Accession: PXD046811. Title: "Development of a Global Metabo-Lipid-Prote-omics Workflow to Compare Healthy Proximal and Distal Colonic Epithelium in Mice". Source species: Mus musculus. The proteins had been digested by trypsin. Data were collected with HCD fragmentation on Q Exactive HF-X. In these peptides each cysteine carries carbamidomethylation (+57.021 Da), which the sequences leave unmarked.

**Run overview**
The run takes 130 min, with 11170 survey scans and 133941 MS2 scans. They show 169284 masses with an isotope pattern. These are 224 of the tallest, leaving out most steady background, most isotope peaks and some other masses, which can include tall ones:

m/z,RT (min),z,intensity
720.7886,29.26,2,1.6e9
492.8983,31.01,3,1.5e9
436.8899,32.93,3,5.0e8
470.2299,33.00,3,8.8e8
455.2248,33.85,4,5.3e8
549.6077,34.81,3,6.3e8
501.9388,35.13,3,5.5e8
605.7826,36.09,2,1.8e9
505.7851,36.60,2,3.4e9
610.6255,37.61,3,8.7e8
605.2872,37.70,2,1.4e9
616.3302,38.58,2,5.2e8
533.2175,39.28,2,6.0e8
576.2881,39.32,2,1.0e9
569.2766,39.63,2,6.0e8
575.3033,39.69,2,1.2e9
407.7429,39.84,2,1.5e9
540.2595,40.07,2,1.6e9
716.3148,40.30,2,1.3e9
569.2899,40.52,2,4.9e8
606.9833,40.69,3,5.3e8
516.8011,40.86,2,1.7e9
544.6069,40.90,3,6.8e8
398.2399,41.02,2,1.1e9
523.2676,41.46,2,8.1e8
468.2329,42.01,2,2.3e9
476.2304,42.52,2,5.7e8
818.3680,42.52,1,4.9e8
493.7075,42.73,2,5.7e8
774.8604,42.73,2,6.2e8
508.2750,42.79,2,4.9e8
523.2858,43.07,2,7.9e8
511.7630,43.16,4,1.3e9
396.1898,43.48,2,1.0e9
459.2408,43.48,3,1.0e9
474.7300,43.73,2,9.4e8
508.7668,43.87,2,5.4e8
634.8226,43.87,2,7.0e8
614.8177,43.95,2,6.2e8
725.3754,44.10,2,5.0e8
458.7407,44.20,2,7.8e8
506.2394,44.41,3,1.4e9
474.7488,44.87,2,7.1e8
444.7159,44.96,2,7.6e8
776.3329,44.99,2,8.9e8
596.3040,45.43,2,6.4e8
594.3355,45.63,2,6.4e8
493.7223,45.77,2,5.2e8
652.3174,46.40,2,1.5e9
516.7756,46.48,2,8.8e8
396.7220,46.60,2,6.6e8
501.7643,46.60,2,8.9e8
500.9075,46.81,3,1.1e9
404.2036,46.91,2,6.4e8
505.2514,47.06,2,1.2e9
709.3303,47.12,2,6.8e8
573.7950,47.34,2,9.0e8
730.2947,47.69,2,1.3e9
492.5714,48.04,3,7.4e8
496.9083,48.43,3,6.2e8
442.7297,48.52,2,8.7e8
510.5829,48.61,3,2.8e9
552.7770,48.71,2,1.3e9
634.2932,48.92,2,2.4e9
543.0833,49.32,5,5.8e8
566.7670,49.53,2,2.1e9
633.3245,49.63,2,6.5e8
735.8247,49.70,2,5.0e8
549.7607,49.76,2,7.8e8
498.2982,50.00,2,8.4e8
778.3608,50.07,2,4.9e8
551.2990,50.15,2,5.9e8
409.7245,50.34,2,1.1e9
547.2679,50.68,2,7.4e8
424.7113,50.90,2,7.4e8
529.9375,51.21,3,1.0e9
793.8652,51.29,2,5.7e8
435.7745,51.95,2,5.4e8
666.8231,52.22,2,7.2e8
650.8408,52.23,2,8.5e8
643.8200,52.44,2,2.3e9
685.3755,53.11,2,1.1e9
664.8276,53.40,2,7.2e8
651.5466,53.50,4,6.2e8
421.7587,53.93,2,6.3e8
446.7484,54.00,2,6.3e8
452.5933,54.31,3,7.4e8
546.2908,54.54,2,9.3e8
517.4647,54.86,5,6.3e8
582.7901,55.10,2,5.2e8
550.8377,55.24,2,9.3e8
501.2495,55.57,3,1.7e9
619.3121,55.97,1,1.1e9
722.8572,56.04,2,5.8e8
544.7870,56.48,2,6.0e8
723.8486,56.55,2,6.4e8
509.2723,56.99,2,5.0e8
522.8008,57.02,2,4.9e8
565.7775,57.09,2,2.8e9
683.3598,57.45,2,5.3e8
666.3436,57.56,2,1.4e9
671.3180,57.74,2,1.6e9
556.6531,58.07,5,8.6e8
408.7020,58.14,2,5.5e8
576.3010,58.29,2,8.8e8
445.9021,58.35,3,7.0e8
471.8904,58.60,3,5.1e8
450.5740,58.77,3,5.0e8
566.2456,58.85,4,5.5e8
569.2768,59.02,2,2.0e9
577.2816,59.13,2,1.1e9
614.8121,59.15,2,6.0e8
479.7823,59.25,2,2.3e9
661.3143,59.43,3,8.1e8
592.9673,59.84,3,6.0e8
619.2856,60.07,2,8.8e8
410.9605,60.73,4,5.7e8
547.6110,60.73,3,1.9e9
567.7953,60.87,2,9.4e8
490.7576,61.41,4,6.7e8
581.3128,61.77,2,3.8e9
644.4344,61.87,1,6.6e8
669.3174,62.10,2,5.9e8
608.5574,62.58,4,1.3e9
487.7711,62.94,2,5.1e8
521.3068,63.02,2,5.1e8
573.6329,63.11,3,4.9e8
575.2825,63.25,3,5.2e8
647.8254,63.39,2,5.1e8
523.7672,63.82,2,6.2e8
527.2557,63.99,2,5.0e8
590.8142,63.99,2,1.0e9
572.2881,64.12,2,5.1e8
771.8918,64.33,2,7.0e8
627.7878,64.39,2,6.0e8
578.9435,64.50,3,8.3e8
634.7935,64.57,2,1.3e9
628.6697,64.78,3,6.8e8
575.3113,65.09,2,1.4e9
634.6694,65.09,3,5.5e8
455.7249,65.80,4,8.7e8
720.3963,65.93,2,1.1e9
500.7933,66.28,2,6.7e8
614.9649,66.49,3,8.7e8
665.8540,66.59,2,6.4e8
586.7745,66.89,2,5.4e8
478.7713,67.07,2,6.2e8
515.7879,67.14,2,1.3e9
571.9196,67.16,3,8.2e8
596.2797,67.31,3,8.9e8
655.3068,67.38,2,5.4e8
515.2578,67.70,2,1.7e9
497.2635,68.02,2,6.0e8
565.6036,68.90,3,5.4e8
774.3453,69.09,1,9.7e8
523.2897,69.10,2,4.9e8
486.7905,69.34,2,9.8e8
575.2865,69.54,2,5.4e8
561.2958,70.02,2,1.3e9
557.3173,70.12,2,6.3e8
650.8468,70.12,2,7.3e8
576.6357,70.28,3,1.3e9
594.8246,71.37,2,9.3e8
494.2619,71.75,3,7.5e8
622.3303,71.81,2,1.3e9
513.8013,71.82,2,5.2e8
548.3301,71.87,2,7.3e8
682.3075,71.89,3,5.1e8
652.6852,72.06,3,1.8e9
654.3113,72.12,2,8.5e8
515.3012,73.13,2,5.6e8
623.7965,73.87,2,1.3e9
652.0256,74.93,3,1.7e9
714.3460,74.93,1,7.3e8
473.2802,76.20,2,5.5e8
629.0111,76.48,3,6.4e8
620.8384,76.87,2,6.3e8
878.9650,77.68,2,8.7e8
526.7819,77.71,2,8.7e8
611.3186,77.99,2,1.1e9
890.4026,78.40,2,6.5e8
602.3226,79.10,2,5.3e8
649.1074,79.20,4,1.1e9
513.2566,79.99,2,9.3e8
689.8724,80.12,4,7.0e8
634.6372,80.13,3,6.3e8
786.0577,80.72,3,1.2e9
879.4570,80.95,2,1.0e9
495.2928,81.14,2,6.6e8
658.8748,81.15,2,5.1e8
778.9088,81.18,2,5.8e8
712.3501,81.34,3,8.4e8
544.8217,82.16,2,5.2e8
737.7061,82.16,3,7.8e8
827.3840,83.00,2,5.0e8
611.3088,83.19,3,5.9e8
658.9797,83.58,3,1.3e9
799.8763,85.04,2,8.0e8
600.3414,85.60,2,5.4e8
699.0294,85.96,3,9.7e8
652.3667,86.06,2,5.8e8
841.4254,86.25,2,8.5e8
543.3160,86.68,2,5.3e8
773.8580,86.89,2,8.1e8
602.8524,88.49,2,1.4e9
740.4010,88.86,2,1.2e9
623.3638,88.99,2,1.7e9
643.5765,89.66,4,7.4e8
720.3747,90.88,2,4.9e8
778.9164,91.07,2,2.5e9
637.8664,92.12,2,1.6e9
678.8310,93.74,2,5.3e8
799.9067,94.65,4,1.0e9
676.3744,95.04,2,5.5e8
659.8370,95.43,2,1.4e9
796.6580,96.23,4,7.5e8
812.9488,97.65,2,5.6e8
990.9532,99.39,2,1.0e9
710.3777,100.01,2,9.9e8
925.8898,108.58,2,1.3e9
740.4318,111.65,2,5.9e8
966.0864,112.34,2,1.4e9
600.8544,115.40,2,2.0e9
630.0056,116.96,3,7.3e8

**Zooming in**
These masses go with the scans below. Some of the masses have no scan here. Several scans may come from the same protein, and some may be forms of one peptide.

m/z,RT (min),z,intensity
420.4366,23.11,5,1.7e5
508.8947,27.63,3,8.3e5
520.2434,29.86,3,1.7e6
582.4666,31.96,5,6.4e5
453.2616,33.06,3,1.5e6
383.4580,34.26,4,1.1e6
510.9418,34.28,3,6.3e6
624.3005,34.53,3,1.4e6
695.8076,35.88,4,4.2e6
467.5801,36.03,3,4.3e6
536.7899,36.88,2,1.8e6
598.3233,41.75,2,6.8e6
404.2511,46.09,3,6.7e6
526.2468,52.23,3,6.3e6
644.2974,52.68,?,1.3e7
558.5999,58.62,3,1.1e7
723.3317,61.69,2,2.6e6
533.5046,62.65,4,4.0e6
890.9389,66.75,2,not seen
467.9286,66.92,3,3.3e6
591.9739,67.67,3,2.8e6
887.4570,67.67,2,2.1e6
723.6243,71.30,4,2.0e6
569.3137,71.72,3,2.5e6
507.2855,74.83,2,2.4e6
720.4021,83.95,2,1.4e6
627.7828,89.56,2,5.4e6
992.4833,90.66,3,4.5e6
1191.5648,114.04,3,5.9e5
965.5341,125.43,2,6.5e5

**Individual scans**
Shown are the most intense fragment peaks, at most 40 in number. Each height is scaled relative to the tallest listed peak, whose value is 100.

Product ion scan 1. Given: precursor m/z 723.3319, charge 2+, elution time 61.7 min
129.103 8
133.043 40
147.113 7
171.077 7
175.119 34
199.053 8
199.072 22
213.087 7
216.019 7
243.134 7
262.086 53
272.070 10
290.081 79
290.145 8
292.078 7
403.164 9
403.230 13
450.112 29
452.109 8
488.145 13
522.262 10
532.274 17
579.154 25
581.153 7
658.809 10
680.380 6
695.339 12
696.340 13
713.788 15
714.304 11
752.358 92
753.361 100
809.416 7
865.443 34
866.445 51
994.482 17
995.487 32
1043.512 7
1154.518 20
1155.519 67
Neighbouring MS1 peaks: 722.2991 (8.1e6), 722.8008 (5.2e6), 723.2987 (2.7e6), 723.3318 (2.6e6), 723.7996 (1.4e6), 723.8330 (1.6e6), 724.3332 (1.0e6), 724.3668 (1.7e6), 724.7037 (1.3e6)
Peptide: (ac)-STGDSFETRFEK
Posterior probability: 90%
Runners-up: n/a
Source protein: Rho-associated protein kinase 1 (Rock1, P70335)
Fragment matches: 658.81 = y11²⁺, 522.26 = y8²⁺, 129.10 = y1-H2O, 147.11 = y1, 809.42 = y6, 1043.51 = y8, 213.09 = b2-H2O, 680.38 = y5

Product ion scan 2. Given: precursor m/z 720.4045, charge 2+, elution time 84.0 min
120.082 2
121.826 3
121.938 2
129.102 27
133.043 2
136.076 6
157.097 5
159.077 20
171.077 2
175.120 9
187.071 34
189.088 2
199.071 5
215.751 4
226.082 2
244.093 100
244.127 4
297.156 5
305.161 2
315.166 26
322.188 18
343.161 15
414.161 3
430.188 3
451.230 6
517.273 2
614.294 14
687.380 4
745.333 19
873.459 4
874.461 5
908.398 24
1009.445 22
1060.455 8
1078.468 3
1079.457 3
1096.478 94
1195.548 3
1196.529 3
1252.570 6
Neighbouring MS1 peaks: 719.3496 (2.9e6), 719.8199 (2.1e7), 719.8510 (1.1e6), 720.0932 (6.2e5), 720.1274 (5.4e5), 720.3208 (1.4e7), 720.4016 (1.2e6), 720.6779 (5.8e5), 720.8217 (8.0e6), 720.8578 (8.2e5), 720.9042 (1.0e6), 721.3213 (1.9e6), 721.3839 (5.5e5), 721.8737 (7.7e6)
Peptide: NEFTITHVLIPR
Posterior probability: 50%
Runners-up: n/a
Source protein: STAM-binding protein (Stambp, Q9CQ26), if the peptide is right
Fragment matches: 244.09 = b2, 175.12 = y1, 226.08 = b2-H2O, 120.08 = immonium F
Probable co-eluting peptide: DAGVSTYMYEFR, 2+, precursor 719.81. Ions: 187.07 = b2, 322.19 = y2, 343.16 = b4, 451.23 = y3, 614.29 = y4, 745.33 = y5, 908.40 = y6, 1009.45 = y7, 1096.48 = y8, 1195.55 = y9, 1252.57 = y10

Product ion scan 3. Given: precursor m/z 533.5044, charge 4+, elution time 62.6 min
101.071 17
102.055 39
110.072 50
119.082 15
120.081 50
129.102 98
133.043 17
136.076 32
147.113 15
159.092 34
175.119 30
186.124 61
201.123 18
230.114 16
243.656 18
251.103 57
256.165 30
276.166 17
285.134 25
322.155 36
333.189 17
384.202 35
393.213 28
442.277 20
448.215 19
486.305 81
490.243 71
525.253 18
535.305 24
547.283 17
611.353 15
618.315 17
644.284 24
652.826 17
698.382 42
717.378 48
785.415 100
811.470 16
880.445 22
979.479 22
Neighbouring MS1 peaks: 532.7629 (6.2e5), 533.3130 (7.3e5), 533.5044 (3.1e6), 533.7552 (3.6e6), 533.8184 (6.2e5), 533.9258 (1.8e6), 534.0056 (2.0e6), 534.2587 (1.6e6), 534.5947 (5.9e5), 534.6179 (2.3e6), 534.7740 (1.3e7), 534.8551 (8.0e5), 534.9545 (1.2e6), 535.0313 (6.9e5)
Peptide: VFHMECEEVGKPSDPLTR
Posterior probability: 90%
Runners-up: n/a
Source protein: cGMP-specific 3',5'-cyclic phosphodiesterase (Pde5a, Q8CG03)
Fragment matches: 785.42 = y7, 486.31 = y4, 186.12 = y3-H2O²⁺, 110.07 = immonium H, 120.08 = immonium F, 102.06 = immonium E, 384.20 = b3, 175.12 = y1, 393.21 = y7²⁺, 535.31 = y10²⁺, 644.28 = b5, 243.66 = y4²⁺, 276.17 = y2, 133.04 = immonium C(cam)

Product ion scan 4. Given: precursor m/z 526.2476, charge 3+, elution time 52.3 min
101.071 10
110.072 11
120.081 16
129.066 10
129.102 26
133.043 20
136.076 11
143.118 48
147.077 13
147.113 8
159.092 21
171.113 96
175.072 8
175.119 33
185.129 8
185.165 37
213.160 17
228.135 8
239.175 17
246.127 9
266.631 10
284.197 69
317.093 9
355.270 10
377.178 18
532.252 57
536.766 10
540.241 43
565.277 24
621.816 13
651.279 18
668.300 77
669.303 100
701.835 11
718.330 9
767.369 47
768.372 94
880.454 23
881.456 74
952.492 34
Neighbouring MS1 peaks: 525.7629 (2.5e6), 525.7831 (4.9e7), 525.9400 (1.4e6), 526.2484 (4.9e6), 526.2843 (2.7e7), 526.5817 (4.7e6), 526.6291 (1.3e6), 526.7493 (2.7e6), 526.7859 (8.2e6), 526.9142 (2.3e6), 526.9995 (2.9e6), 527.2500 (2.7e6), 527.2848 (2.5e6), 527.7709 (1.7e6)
Peptide: SSCLGPEKWPGACK
Posterior probability: 99%
Runners-up: n/a
Source protein: Carbonic anhydrase 4 (Ca4, Q64444)
Fragment matches: 532.25 = y5, 129.10 = y1-H2O, 565.28 = y10²⁺, 159.09 = immonium W, 133.04 = immonium C(cam), 621.82 = y11²⁺, 147.08 = a2, 701.84 = y12²⁺, 536.77 = y9²⁺, 266.63 = y5²⁺, 718.33 = y6, 317.09 = b3-H2O, 147.11 = y1, 175.07 = b2

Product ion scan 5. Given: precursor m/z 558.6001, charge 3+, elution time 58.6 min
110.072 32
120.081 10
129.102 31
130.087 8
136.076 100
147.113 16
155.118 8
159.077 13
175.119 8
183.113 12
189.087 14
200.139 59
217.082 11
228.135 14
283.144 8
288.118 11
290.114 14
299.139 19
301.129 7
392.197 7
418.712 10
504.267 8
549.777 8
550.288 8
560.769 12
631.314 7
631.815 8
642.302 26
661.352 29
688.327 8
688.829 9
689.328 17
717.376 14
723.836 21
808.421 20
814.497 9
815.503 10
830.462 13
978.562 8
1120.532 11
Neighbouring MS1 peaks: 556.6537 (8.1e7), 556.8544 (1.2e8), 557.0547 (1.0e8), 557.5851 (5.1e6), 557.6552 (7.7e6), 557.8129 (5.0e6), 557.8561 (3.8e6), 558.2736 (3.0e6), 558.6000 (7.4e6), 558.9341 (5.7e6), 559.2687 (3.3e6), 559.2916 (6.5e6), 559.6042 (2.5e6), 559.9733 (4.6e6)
Peptide: NLYYDEDQKLNMK
Posterior probability: 90%
Runners-up: n/a
Source protein: Carbonic anhydrase 4 (Ca4, Q64444)
Fragment matches: 136.08 = immonium Y, 200.14 = a2, 129.10 = y1-H2O, 642.30 = y10²⁺, 723.84 = y11²⁺, 147.11 = y1, 228.14 = b2, 560.77 = y9²⁺, 1120.53 = y9, 130.09 = y1-NH3, 392.20 = y3

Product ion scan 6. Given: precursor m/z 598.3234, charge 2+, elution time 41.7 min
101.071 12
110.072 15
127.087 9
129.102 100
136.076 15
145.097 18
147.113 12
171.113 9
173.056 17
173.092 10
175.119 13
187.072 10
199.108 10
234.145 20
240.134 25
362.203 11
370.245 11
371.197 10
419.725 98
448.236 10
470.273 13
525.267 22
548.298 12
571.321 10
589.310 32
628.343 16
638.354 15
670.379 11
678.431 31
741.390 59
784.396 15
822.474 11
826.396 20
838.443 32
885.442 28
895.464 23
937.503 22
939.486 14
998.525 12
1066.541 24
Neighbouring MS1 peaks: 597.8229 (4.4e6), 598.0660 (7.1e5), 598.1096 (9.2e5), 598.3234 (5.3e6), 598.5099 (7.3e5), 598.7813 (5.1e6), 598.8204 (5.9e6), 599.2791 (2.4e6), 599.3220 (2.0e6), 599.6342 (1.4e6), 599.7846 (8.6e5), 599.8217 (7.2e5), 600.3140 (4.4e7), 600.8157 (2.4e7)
Peptide: KEDALLYQSK as its M+1 isotope
Posterior probability: 90%
Runners-up: n/a
Source protein: Emerin (Emd, O08579)
Fragment matches: 129.10 = y1-H2O, 589.31 = p-NH3²⁺, 240.13 = b2-H2O, 1066.54 = y9, 525.27 = y4, 937.50 = y8, 234.15 = y2, 638.35 = y5, 136.08 = immonium Y, 147.11 = y1, 101.07 = immonium Q, 670.38 = b6, 822.47 = y7, 362.20 = y3

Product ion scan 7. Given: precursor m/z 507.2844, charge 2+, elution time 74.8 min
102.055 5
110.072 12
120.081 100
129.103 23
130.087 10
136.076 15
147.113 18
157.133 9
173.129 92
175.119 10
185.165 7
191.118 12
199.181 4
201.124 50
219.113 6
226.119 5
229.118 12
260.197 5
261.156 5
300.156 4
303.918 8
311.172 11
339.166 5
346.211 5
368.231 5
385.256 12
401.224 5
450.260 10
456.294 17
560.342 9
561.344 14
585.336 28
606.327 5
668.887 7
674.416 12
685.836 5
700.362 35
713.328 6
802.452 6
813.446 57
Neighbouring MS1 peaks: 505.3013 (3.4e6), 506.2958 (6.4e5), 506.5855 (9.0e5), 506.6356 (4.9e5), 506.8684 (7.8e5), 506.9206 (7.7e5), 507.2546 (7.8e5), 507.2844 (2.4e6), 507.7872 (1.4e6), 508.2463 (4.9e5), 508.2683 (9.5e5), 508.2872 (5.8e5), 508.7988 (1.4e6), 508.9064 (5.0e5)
Peptide: SILDEAPLR
Posterior probability: 99%
Runners-up: n/a
Source protein: Rab GTPase-binding effector protein 2 (Rabep2, Q91WG2)
Fragment matches: 173.13 = a2, 813.45 = y7, 201.12 = b2, 700.36 = y6, 585.34 = y5, 456.29 = y4, 385.26 = y3, 229.12 = internal LD, 175.12 = y1, 102.06 = immonium E, 368.23 = y3-NH3

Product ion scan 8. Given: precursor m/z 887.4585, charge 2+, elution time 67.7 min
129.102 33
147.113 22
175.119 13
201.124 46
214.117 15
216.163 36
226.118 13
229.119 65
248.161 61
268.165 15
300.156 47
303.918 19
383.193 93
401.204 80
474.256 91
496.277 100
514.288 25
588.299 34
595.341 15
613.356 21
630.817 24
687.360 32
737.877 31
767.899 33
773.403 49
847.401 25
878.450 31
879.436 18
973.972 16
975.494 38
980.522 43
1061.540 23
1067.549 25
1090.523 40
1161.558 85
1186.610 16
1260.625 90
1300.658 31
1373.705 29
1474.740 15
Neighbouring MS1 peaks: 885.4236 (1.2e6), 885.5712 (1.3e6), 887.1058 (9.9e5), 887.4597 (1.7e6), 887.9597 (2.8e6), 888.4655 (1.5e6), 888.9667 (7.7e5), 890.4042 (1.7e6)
Peptide: DIATIVADKCVNPETK
Posterior probability: 99%
Runners-up: n/a
Source protein: Ribosome maturation protein SBDS (Sbds, P70122)
Fragment matches: 496.28 = b5-H2O, 383.19 = b4-H2O, 474.26 = y4, 1260.63 = y11, 1161.56 = y10, 401.20 = b4, 229.12 = b2, 248.16 = y2, 773.40 = y14²⁺, 300.16 = b3, 201.12 = a2, 1090.52 = y9, 975.49 = y8, 588.30 = y5, 129.10 = y1-H2O, 737.88 = y13²⁺, 1300.66 = b12, 878.45 = p-H2O²⁺, 1373.71 = y12, 514.29 = b5, 847.40 = y7, 630.82 = y11²⁺, 147.11 = y1, 613.36 = b6, 1186.61 = b11, 595.34 = b6-H2O, 214.12 = internal VN

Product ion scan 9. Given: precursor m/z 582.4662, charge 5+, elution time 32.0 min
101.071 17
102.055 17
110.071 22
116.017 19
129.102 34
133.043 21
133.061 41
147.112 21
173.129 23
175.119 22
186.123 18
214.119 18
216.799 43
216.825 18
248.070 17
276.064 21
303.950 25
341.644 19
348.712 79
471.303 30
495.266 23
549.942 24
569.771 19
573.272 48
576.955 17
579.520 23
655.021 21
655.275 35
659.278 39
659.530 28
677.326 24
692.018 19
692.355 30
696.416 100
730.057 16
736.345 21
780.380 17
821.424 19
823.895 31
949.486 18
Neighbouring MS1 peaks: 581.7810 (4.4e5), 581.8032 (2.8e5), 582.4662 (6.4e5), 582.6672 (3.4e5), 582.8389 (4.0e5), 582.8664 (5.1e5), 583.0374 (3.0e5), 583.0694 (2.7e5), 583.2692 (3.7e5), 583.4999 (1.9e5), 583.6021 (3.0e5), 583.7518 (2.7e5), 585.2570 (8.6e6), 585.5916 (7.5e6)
Peptide: AHTESCSCSLQQSPHADNTTPGAPARK
Posterior probability: 60%
Runners-up: n/a
Source protein: cGMP-specific 3',5'-cyclic phosphodiesterase (Pde5a, Q8CG03), if the peptide is right
Fragment matches: 696.42 = y7, 348.71 = y7²⁺, 129.10 = y1-H2O, 471.30 = y4, 549.94 = y16³⁺, 110.07 = immonium H, 147.11 = y1, 133.04 = immonium C(cam), 101.07 = immonium Q, 102.06 = immonium E

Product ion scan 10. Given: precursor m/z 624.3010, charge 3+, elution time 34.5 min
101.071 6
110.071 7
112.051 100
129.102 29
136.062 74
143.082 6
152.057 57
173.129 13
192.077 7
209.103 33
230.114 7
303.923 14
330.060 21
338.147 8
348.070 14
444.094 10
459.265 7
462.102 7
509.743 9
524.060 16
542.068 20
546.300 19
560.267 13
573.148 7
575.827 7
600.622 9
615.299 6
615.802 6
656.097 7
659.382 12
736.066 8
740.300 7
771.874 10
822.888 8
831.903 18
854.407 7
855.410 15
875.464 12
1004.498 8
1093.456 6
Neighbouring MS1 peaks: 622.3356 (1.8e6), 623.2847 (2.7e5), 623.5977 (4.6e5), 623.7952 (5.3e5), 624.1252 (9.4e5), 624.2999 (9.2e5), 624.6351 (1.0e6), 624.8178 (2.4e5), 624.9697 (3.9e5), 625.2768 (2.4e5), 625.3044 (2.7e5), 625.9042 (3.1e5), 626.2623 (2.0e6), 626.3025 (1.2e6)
Peptide: AHEQSADKESELSAVNR
Posterior probability: 90%
Runners-up: n/a
Source protein: Rho GTPase-activating protein 21 (Arhgap21, Q6DFV3)
Fragment matches: 209.10 = b2, 546.30 = y5, 831.90 = y15²⁺, 875.46 = y8, 659.38 = y6, 600.62 = y16³⁺, 822.89 = y15-H2O²⁺, 1004.50 = y9, 338.15 = b3, 459.27 = y4, 110.07 = immonium H, 615.80 = y11-NH3²⁺, 101.07 = immonium Q

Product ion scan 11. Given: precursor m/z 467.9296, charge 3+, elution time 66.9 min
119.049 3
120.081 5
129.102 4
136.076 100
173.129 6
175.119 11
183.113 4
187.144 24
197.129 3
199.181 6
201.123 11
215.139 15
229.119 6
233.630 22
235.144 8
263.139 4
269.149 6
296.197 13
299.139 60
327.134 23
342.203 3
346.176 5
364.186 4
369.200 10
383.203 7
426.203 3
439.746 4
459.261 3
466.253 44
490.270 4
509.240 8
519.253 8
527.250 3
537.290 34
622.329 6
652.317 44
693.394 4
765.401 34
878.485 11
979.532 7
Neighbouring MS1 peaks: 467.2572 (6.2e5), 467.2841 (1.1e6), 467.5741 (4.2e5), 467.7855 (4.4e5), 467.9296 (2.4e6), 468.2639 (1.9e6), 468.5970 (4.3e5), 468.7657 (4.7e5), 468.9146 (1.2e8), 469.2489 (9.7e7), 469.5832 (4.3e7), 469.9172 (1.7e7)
Peptide: KAQLTDLLSEQR
Posterior probability: 60%
Runners-up: n/a
Source protein: Rab GTPase-binding effector protein 2 (Rabep2, Q91WG2), if the peptide is right
Fragment matches: 175.12 = y1, 519.25 = y4, 183.11 = b2-NH3
Probable co-eluting peptide: YYVTIIDAPGHR, 3+, precursor 468.91. Ions: 327.13 = b2, 369.20 = y3, 426.20 = b3, 466.25 = y4, 527.25 = b4, 537.29 = y5, 652.32 = y6, 765.40 = y7, 878.49 = y8, 979.53 = y9

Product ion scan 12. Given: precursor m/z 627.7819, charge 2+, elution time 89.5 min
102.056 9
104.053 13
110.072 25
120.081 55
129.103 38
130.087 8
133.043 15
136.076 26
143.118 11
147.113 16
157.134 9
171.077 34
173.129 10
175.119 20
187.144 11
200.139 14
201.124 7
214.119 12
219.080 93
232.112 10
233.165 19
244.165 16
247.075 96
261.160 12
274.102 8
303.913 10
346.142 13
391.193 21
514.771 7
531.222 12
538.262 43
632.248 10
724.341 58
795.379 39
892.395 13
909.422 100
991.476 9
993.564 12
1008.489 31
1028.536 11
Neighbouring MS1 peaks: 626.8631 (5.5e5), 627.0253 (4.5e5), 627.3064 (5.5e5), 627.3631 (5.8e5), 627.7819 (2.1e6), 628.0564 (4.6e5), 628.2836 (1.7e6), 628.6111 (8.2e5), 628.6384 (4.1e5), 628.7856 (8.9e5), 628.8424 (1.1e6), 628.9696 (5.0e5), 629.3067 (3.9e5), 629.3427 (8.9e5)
Peptide: DMVNAWFSER
Posterior probability: 99%
Runners-up: n/a
Source protein: cGMP-specific 3',5'-cyclic phosphodiesterase (Pde5a, Q8CG03)
Fragment matches: 909.42 = y7, 247.08 = b2, 219.08 = a2, 724.34 = y5, 120.08 = immonium F, 538.26 = y4, 795.38 = y6, 1008.49 = y8, 391.19 = y3, 175.12 = y1, 346.14 = b3, 104.05 = immonium M, 892.40 = y7-NH3, 214.12 = internal VN, 531.22 = b5, 102.06 = immonium E

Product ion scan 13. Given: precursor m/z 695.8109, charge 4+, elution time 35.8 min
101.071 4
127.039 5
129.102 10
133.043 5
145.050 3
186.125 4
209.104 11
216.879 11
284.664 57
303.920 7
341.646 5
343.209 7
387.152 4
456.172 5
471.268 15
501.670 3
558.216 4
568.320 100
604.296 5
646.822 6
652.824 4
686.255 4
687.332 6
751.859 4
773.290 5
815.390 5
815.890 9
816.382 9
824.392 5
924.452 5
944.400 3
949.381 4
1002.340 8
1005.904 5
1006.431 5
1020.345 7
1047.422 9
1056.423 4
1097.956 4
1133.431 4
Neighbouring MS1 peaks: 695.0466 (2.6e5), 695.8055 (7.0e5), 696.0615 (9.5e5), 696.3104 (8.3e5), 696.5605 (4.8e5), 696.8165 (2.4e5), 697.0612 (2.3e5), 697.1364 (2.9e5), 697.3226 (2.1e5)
Peptide: AHTESCSCSLQQSPHADNTTPGAPAR
Posterior probability: 99%
Runners-up: n/a
Source protein: cGMP-specific 3',5'-cyclic phosphodiesterase (Pde5a, Q8CG03)
Fragment matches: 568.32 = y6, 284.66 = y6²⁺, 471.27 = y5, 209.10 = b2, 1047.42 = b19-H2O²⁺, 815.89 = y16-NH3²⁺, 1002.34 = b9-H2O, 343.21 = y3, 1020.35 = b9, 687.33 = y14-H2O²⁺, 133.04 = immonium C(cam), 604.30 = y12²⁺, 815.39 = y16-H2O²⁺, 1005.90 = b18²⁺, 924.45 = y18²⁺, 773.29 = b7, 824.39 = y16²⁺, 1056.42 = b19²⁺, 387.15 = b7²⁺, 751.86 = y15-NH3²⁺, 558.22 = b10-H2O²⁺, 652.82 = y13²⁺, 1133.43 = b10, 101.07 = immonium Q, 686.26 = b6, 1097.96 = b20-H2O²⁺, 501.67 = b9-H2O²⁺

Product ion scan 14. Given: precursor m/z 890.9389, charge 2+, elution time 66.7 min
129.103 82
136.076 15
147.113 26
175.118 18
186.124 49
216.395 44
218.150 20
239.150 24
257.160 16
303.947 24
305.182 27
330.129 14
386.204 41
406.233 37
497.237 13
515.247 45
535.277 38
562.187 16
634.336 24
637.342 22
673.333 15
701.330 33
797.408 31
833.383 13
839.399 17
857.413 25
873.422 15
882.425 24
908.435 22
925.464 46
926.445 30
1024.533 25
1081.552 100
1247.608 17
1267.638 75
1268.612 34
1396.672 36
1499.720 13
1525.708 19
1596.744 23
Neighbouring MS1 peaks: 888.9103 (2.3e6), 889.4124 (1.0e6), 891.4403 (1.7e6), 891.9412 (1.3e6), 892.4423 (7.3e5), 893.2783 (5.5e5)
Peptide: not identified

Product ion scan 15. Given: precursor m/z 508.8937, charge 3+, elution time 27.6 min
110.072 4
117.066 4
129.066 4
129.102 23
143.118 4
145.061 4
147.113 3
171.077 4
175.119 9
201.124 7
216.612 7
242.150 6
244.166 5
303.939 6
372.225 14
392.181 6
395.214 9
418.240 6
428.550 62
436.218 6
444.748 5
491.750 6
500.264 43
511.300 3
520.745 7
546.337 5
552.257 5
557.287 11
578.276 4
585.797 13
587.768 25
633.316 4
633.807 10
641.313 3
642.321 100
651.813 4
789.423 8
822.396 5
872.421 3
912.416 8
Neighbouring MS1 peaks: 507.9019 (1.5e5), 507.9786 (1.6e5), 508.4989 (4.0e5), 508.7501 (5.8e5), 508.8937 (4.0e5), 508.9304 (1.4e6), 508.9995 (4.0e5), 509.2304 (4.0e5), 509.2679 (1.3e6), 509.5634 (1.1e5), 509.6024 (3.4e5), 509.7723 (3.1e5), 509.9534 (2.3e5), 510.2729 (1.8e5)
Peptide: SGNYSGHSEGISSSR
Posterior probability: 90%
Runners-up: n/a
Source protein: Rho GTPase-activating protein 21 (Arhgap21, Q6DFV3)
Fragment matches: 175.12 = y1, 436.22 = y4, 552.26 = y11²⁺, 822.40 = y8, 110.07 = immonium H, 117.07 = a2, 145.06 = b2

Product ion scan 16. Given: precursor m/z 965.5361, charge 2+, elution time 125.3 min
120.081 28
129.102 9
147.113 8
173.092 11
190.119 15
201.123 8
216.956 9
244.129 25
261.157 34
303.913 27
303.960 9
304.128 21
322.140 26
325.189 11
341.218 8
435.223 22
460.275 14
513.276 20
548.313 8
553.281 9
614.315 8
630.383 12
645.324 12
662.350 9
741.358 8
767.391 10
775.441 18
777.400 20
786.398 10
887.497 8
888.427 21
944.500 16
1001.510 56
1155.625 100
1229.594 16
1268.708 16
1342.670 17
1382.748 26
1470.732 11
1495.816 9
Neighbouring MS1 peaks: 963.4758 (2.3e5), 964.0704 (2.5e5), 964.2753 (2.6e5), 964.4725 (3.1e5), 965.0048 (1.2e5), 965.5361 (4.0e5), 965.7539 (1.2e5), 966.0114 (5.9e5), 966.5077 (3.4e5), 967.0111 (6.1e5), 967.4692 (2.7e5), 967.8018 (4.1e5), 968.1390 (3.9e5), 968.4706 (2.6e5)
Peptide: SSFLLNLPEDAIAVAIEK
Posterior probability: 90%
Runners-up: n/a
Source protein: Carboxylesterase 1E (Ces1e, Q64176)
Fragment matches: 1155.63 = y11, 120.08 = immonium F, 322.14 = b3, 1382.75 = y13, 435.22 = b4, 304.13 = b3-H2O, 775.44 = b7, 1268.71 = y12, 460.28 = y4, 630.38 = y6, 645.32 = b6-NH3, 325.19 = internal NLP, 1495.82 = y14, 662.35 = b6, 129.10 = y1-H2O, 548.31 = b5, 341.22 = internal LLN, 147.11 = y1

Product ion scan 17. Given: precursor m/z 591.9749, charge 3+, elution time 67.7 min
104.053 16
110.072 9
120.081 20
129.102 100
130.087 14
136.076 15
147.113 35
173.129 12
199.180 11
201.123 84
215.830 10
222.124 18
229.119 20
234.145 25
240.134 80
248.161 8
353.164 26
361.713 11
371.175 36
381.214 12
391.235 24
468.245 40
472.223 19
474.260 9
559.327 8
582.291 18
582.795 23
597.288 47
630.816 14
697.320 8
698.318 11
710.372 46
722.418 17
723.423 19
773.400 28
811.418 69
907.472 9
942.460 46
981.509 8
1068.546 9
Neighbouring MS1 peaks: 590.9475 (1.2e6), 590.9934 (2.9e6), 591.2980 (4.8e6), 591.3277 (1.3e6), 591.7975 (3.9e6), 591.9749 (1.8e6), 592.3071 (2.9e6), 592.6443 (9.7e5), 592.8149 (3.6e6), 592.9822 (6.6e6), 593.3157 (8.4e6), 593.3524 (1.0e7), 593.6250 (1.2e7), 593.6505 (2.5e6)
Same neutral mass as scan 8, at another charge and at about the same time. Recurring here: that scan's b2, y1, y2, y4, y11²⁺ and y14²⁺.
Peptide: DIATIVADKCVNPETK
Posterior probability: 90%
Runners-up: n/a
Source protein: Ribosome maturation protein SBDS (Sbds, P70122)
Fragment matches: 129.10 = y1-H2O, 201.12 = a2, 147.11 = y1, 773.40 = y14²⁺, 229.12 = b2, 130.09 = y1-NH3, 630.82 = y11²⁺, 474.26 = y4, 248.16 = y2

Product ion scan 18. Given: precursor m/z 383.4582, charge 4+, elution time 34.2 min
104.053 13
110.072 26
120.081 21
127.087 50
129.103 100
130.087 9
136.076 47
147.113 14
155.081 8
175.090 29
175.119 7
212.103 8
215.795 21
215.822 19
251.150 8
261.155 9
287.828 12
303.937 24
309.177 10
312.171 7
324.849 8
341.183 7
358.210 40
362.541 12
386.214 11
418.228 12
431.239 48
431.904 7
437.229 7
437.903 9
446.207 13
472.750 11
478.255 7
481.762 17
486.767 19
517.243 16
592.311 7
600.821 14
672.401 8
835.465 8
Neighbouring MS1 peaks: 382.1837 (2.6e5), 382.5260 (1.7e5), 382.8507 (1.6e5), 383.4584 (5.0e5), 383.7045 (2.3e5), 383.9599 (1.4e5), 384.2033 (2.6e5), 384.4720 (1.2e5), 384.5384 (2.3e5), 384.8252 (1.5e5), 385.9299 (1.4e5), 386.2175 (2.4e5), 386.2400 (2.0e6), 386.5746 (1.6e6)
Peptide: AMKDIHYSVKPNK
Posterior probability: 99%
Runners-up: n/a
Source protein: Ribosome maturation protein SBDS (Sbds, P70122)
Fragment matches: 129.10 = y1-H2O, 136.08 = immonium Y, 358.21 = y3, 175.09 = a2, 110.07 = immonium H, 486.77 = y8²⁺, 147.11 = y1, 600.82 = y10²⁺, 104.05 = immonium M, 446.21 = b4, 362.54 = y9³⁺, 261.16 = y2, 130.09 = y1-NH3, 835.47 = y7, 672.40 = y6, 324.85 = y8³⁺, 478.26 = y8-NH3²⁺, 592.31 = y10-NH3²⁺, 341.18 = y3-NH3

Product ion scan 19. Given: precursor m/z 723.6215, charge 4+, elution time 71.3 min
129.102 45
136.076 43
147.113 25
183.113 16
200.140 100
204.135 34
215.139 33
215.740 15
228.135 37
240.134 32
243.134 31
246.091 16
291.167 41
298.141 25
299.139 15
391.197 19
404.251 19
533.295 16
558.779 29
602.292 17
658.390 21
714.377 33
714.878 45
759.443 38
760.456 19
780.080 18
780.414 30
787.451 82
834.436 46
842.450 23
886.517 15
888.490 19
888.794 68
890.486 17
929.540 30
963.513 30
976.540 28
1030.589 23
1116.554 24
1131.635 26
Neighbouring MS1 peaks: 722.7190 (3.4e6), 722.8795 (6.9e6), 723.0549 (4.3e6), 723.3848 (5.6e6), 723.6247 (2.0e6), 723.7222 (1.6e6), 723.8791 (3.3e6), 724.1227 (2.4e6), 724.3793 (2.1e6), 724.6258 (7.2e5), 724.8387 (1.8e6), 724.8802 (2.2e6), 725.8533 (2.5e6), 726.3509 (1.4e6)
Peptide: NLYYDEDQKLNMKDNVRPLQPLGK
Posterior probability: 60%
Runners-up: n/a
Source protein: Carbonic anhydrase 4 (Ca4, Q64444), if the peptide is right
Fragment matches: 200.14 = a2, 888.79 = y22³⁺, 834.44 = y21³⁺, 129.10 = y1-H2O, 136.08 = immonium Y, 228.14 = b2, 204.14 = y2, 780.41 = y20³⁺+i, 147.11 = y1, 391.20 = b3, 780.08 = y20³⁺
Probable co-eluting peptide: DTVTTGLTGAVNVAK, 2+, precursor 723.90. Ions: 658.39 = y7, 929.54 = y10, 1030.59 = y11, 1131.64 = y12

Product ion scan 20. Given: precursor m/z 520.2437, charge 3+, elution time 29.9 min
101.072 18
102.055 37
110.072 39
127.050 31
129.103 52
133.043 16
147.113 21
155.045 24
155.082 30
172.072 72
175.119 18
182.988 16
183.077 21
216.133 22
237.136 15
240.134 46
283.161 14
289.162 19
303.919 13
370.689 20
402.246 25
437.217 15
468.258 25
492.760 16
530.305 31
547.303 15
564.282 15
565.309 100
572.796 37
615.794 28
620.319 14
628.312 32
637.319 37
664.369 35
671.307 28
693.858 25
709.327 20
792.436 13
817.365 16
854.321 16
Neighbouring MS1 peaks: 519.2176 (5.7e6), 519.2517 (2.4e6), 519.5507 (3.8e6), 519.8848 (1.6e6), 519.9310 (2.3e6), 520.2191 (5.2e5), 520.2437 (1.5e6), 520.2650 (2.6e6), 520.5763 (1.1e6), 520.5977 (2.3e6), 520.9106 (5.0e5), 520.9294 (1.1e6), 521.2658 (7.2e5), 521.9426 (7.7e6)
Peptide: EAQDMLNHSEKEK
Posterior probability: 90%
Runners-up: n/a
Source protein: Rho-associated protein kinase 1 (Rock1, P70335)
Fragment matches: 129.10 = y1-H2O, 110.07 = immonium H, 102.06 = a1, 615.79 = y10²⁺, 671.31 = y11-NH3²⁺, 183.08 = b2-H2O, 147.11 = y1, 370.69 = y6-NH3²⁺, 101.07 = immonium Q, 492.76 = y8²⁺, 620.32 = y5

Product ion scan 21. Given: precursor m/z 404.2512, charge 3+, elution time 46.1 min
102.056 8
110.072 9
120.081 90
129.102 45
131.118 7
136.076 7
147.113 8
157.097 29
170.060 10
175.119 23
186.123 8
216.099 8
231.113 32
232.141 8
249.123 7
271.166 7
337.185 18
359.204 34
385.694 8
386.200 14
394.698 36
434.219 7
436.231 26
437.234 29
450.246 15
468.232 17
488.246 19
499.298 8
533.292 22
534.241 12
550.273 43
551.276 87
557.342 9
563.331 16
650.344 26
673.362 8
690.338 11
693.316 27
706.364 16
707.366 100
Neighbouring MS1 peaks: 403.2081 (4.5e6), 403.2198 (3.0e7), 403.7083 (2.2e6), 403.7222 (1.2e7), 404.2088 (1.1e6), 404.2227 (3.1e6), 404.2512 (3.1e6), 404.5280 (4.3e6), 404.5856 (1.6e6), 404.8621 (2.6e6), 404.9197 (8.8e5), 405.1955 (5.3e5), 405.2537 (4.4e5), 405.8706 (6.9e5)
Peptide: IRDRLPVSVR
Posterior probability: 90%
Runners-up: n/a
Source protein: Alanyl-tRNA editing protein Aarsd1 (Aarsd1, Q3THG9)
Fragment matches: 175.12 = y1, 557.34 = y5, 271.17 = b4²⁺

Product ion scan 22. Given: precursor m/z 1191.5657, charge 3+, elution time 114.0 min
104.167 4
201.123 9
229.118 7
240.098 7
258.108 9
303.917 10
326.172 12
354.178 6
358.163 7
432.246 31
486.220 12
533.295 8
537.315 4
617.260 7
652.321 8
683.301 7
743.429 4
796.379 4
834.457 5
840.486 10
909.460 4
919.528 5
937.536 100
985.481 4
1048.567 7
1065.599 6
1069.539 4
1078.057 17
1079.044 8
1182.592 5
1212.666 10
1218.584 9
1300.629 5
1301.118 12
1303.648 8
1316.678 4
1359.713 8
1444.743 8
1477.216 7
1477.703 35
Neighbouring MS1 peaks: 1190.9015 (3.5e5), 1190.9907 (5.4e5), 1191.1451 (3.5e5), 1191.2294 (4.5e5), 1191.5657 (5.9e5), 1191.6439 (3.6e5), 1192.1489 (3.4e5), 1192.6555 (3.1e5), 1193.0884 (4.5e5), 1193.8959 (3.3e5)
Peptide: DIEQMPQQPTYVQALFDFDPQEDGELGFRR as its M+3 isotope
Posterior probability: 30%
Runners-up: DIEQMPQQPTYVQ(deam)ALFDFDPQEDGELGFRR as its M+2 isotope, 20%
A deamidated peptide is hard to tell from a heavier isotope of the unmodified one.
Source protein: Growth factor receptor-bound protein 2 (Grb2, Q60631), if the peptide is right
Fragment matches for the first candidate: 486.22 = b4, 201.12 = a2, 1303.65 = y11, 652.32 = y11²⁺, 617.26 = b5, 358.16 = b3, 229.12 = b2, 1477.22 = y25²⁺, 834.46 = y7, 1300.63 = y22²⁺

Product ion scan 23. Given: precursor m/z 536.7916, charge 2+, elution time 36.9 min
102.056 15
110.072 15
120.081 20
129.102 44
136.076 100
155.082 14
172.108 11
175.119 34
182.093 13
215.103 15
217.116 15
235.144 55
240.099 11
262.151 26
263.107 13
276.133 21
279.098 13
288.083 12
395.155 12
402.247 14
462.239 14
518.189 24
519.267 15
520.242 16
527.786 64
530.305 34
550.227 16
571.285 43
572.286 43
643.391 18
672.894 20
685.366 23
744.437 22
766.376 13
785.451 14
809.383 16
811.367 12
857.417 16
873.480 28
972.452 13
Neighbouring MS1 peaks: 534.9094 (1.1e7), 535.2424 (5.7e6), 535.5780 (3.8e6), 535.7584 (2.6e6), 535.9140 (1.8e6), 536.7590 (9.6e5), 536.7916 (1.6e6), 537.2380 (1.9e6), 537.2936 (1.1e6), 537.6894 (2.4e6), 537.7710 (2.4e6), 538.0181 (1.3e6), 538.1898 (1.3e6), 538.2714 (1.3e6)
Peptide: QAETLQQVR
Posterior probability: 99%
Runners-up: n/a
Source protein: Rab GTPase-binding effector protein 2 (Rabep2, Q91WG2)
Fragment matches: 527.79 = p-H2O²⁺, 175.12 = y1, 530.31 = y4, 873.48 = y7, 744.44 = y6, 643.39 = y5, 102.06 = immonium E, 402.25 = y3, 182.09 = b2-H2O, 172.11 = a2

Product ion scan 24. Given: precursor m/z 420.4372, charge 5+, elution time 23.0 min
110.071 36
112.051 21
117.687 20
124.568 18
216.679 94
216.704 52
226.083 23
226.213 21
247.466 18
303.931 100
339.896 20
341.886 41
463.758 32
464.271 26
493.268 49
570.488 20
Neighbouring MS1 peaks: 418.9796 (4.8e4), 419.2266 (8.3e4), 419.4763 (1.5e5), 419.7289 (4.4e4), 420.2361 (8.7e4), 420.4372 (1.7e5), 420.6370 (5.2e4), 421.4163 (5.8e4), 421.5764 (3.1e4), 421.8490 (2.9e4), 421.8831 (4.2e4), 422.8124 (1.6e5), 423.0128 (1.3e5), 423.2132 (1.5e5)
Peptide: unidentified

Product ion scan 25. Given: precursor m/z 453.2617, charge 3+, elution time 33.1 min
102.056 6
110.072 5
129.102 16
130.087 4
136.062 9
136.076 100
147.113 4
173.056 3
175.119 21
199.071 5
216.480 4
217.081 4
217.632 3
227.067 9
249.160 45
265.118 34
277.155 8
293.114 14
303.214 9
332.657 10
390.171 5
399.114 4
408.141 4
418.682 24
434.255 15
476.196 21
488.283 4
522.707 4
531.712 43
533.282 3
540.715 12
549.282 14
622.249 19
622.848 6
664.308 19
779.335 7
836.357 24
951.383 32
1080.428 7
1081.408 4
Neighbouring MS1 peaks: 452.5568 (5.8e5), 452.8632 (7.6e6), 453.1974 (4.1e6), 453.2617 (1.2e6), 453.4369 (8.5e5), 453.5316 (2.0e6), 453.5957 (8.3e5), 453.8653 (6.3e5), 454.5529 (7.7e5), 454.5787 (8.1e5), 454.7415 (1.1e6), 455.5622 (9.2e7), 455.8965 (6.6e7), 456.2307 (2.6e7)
Peptide: LKKEEEINNLK
Posterior probability: 90%
Runners-up: n/a
Source protein: Rho-associated protein kinase 1 (Rock1, P70335)
Fragment matches: 129.10 = y1-H2O, 102.06 = immonium E, 622.85 = y10²⁺, 147.11 = y1, 488.28 = y4, 130.09 = y1-NH3
Probable co-eluting peptide: IYEDGDDDMKR, 3+, precursor 452.86. Ions: 175.12 = y1, 277.16 = b2, 303.21 = y2, 434.26 = y3, 549.28 = y4, 664.31 = y5, 779.34 = y6, 836.36 = y7, 951.38 = y8, 1080.43 = y9

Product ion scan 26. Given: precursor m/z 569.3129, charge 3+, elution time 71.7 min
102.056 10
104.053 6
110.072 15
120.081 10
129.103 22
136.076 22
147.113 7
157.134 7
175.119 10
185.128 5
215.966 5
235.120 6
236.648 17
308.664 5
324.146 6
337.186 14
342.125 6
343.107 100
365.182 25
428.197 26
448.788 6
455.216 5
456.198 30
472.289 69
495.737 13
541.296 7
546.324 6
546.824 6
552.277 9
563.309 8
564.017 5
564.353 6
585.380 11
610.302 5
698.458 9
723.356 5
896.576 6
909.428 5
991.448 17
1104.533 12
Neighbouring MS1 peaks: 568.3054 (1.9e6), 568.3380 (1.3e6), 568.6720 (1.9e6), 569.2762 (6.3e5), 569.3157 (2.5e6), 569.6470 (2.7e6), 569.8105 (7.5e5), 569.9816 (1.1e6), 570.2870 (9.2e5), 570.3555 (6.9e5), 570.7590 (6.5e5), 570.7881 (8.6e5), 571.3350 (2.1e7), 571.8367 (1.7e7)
Peptide: QPASLHGSTELLPLSR
Posterior probability: 90%
Runners-up: n/a
Source protein: Rab GTPase-binding effector protein 2 (Rabep2, Q91WG2)
Fragment matches: 472.29 = y4, 236.65 = y4²⁺, 991.45 = b10-NH3, 110.07 = immonium H, 495.74 = b10-H2O²⁺, 1104.53 = b11-NH3, 585.38 = y5, 102.06 = immonium E, 175.12 = y1, 552.28 = b11-H2O²⁺, 698.46 = y6, 563.31 = p-H2O³⁺, 308.66 = b6-H2O²⁺

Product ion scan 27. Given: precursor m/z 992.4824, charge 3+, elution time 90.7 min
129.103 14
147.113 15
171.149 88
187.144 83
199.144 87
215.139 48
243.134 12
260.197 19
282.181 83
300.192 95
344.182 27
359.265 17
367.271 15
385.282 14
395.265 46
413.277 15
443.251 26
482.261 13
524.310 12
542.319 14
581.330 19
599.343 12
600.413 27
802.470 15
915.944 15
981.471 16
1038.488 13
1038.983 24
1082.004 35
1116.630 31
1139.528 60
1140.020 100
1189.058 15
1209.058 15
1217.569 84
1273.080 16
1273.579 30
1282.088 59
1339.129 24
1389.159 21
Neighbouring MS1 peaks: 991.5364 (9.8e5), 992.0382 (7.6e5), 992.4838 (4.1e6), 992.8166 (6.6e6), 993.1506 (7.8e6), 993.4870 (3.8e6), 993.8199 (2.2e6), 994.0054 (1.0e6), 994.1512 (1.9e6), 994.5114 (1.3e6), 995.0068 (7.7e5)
Peptide: VVTIEGVDSNMCCGTHVSNLSDLQVIK
Posterior probability: 99%
Runners-up: n/a
Source protein: Alanyl-tRNA editing protein Aarsd1 (Aarsd1, Q3THG9)
Fragment matches: 1140.02 = y20²⁺+i, 300.19 = b3, 171.15 = a2, 199.14 = b2, 1217.57 = y22²⁺, 187.14 = internal TI-CO, 282.18 = b3-H2O, 1139.53 = y20²⁺, 1282.09 = y23²⁺, 215.14 = internal TI, 395.27 = b4-H2O, 1082.00 = y19²⁺, 1116.63 = y10, 1273.58 = y23-NH3²⁺, 600.41 = y5, 344.18 = internal TIE, 443.25 = internal VTIE, 1038.98 = y18²⁺+i, 1389.16 = y25²⁺, 581.33 = b6-H2O, 260.20 = y2, 359.27 = y3, 1273.08 = y23-H2O²⁺, 981.47 = y17²⁺, 1189.06 = y21²⁺, 915.94 = y16²⁺, 413.28 = b4, 802.47 = y7, 147.11 = y1, 1209.06 = y22-NH3²⁺, 385.28 = a4, 542.32 = b5, 129.10 = y1-H2O, 1038.49 = y18²⁺, 599.34 = b6, 243.13 = internal IE, 524.31 = b5-H2O

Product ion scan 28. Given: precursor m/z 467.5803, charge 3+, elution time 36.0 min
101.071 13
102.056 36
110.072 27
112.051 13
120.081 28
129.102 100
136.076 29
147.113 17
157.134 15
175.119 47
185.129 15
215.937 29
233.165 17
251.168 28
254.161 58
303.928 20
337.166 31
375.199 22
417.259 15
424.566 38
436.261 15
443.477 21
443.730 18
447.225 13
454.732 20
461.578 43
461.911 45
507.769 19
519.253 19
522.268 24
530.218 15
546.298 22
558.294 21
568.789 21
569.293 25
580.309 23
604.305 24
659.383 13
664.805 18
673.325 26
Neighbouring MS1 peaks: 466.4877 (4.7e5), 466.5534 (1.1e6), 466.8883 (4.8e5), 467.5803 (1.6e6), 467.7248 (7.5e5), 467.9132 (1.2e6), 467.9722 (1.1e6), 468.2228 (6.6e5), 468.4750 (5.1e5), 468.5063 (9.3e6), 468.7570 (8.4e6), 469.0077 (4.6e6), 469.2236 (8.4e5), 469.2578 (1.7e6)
Peptide: ERDELQEGLRR
Posterior probability: 90%
Runners-up: n/a
Source protein: Rab GTPase-binding effector protein 2 (Rabep2, Q91WG2)
Fragment matches: 175.12 = y1, 461.91 = p-NH3³⁺, 461.58 = p-H2O³⁺, 424.57 = y10³⁺, 102.06 = a1, 251.17 = y4²⁺, 558.29 = y9²⁺, 530.22 = b4, 436.26 = y7²⁺, 101.07 = immonium Q

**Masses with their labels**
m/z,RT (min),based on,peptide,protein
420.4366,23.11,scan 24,unknown,-
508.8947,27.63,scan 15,SGNYSGHSEGISSSR,Arhgap21
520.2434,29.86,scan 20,EAQDMLNHSEKEK,Rock1
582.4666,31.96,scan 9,AHTESCSCSLQQSPHADNTTPGAPARK (uncertain),"Pde5a, if the peptide is right"
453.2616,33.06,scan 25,LKKEEEINNLK,Rock1
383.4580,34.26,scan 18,AMKDIHYSVKPNK,Sbds
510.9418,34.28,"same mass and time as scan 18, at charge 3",AMKDIHYSVKPNK,Sbds
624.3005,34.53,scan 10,AHEQSADKESELSAVNR,Arhgap21
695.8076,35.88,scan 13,AHTESCSCSLQQSPHADNTTPGAPAR,Pde5a
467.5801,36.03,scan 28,ERDELQEGLRR,Rabep2
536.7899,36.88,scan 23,QAETLQQVR,Rabep2
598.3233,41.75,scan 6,KEDALLYQSK as its M+1 isotope,Emd
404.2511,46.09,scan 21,IRDRLPVSVR,Aarsd1
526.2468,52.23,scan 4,SSCLGPEKWPGACK,Ca4
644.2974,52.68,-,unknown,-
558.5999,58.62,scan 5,NLYYDEDQKLNMK,Ca4
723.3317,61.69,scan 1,(ac)-STGDSFETRFEK,Rock1
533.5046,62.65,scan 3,VFHMECEEVGKPSDPLTR,Pde5a
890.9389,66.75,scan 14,unknown,-
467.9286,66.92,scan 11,KAQLTDLLSEQR (uncertain),"Rabep2, if the peptide is right"
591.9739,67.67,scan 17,DIATIVADKCVNPETK,Sbds
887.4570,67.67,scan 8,DIATIVADKCVNPETK,Sbds
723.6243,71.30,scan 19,NLYYDEDQKLNMKDNVRPLQPLGK (uncertain),"Ca4, if the peptide is right"
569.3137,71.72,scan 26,QPASLHGSTELLPLSR,Rabep2
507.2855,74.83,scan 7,SILDEAPLR,Rabep2
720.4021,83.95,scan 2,NEFTITHVLIPR (only a guess),"Stambp, if the peptide is right"
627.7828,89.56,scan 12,DMVNAWFSER,Pde5a
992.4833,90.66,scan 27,VVTIEGVDSNMCCGTHVSNLSDLQVIK,Aarsd1
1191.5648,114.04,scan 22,DIEQMPQQPTYVQALFDFDPQEDGELGFRR as its M+3 isotope (only a guess),"Grb2, if the peptide is right"
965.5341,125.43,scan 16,SSFLLNLPEDAIAVAIEK,Ces1e

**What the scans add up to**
- Scans 1, 20 and 25: 3 peptides of Rho-associated protein kinase 1 (Rock1, P70335). These scans cover residues 2-13, 654-666 and 975-985 of its 1354 residues.
- Scans 3, 12 and 13: 3 peptides of cGMP-specific 3',5'-cyclic phosphodiesterase (Pde5a, Q8CG03). These scans cover residues 42-51, 64-89 and 373-390 of its 865 residues. Scan 9 may belong here too.
- Scans 4 and 5: 2 peptides of Carbonic anhydrase 4 (Ca4, Q64444). These scans cover residues 33-46 and 248-260 of its 305 residues. Scan 19 may belong here too.
- Scans 7, 23, 26 and 28: 4 peptides of Rab GTPase-binding effector protein 2 (Rabep2, Q91WG2). These scans cover residues 173-188, 297-307 and 529-546 of its 554 residues. Scan 11 may belong here too.
- Scans 8, 17 and 18: 2 peptides of Ribosome maturation protein SBDS (Sbds, P70122). These scans cover residues 110-125 and 136-148 of its 250 residues.
- Scans 10 and 15: 2 peptides of Rho GTPase-activating protein 21 (Arhgap21, Q6DFV3). These scans cover residues 343-357 and 1808-1824 of its 1945 residues.
- Scans 21 and 27: 2 peptides of Alanyl-tRNA editing protein Aarsd1 (Aarsd1, Q3THG9). These scans cover residues 162-171 and 198-224 of its 412 residues.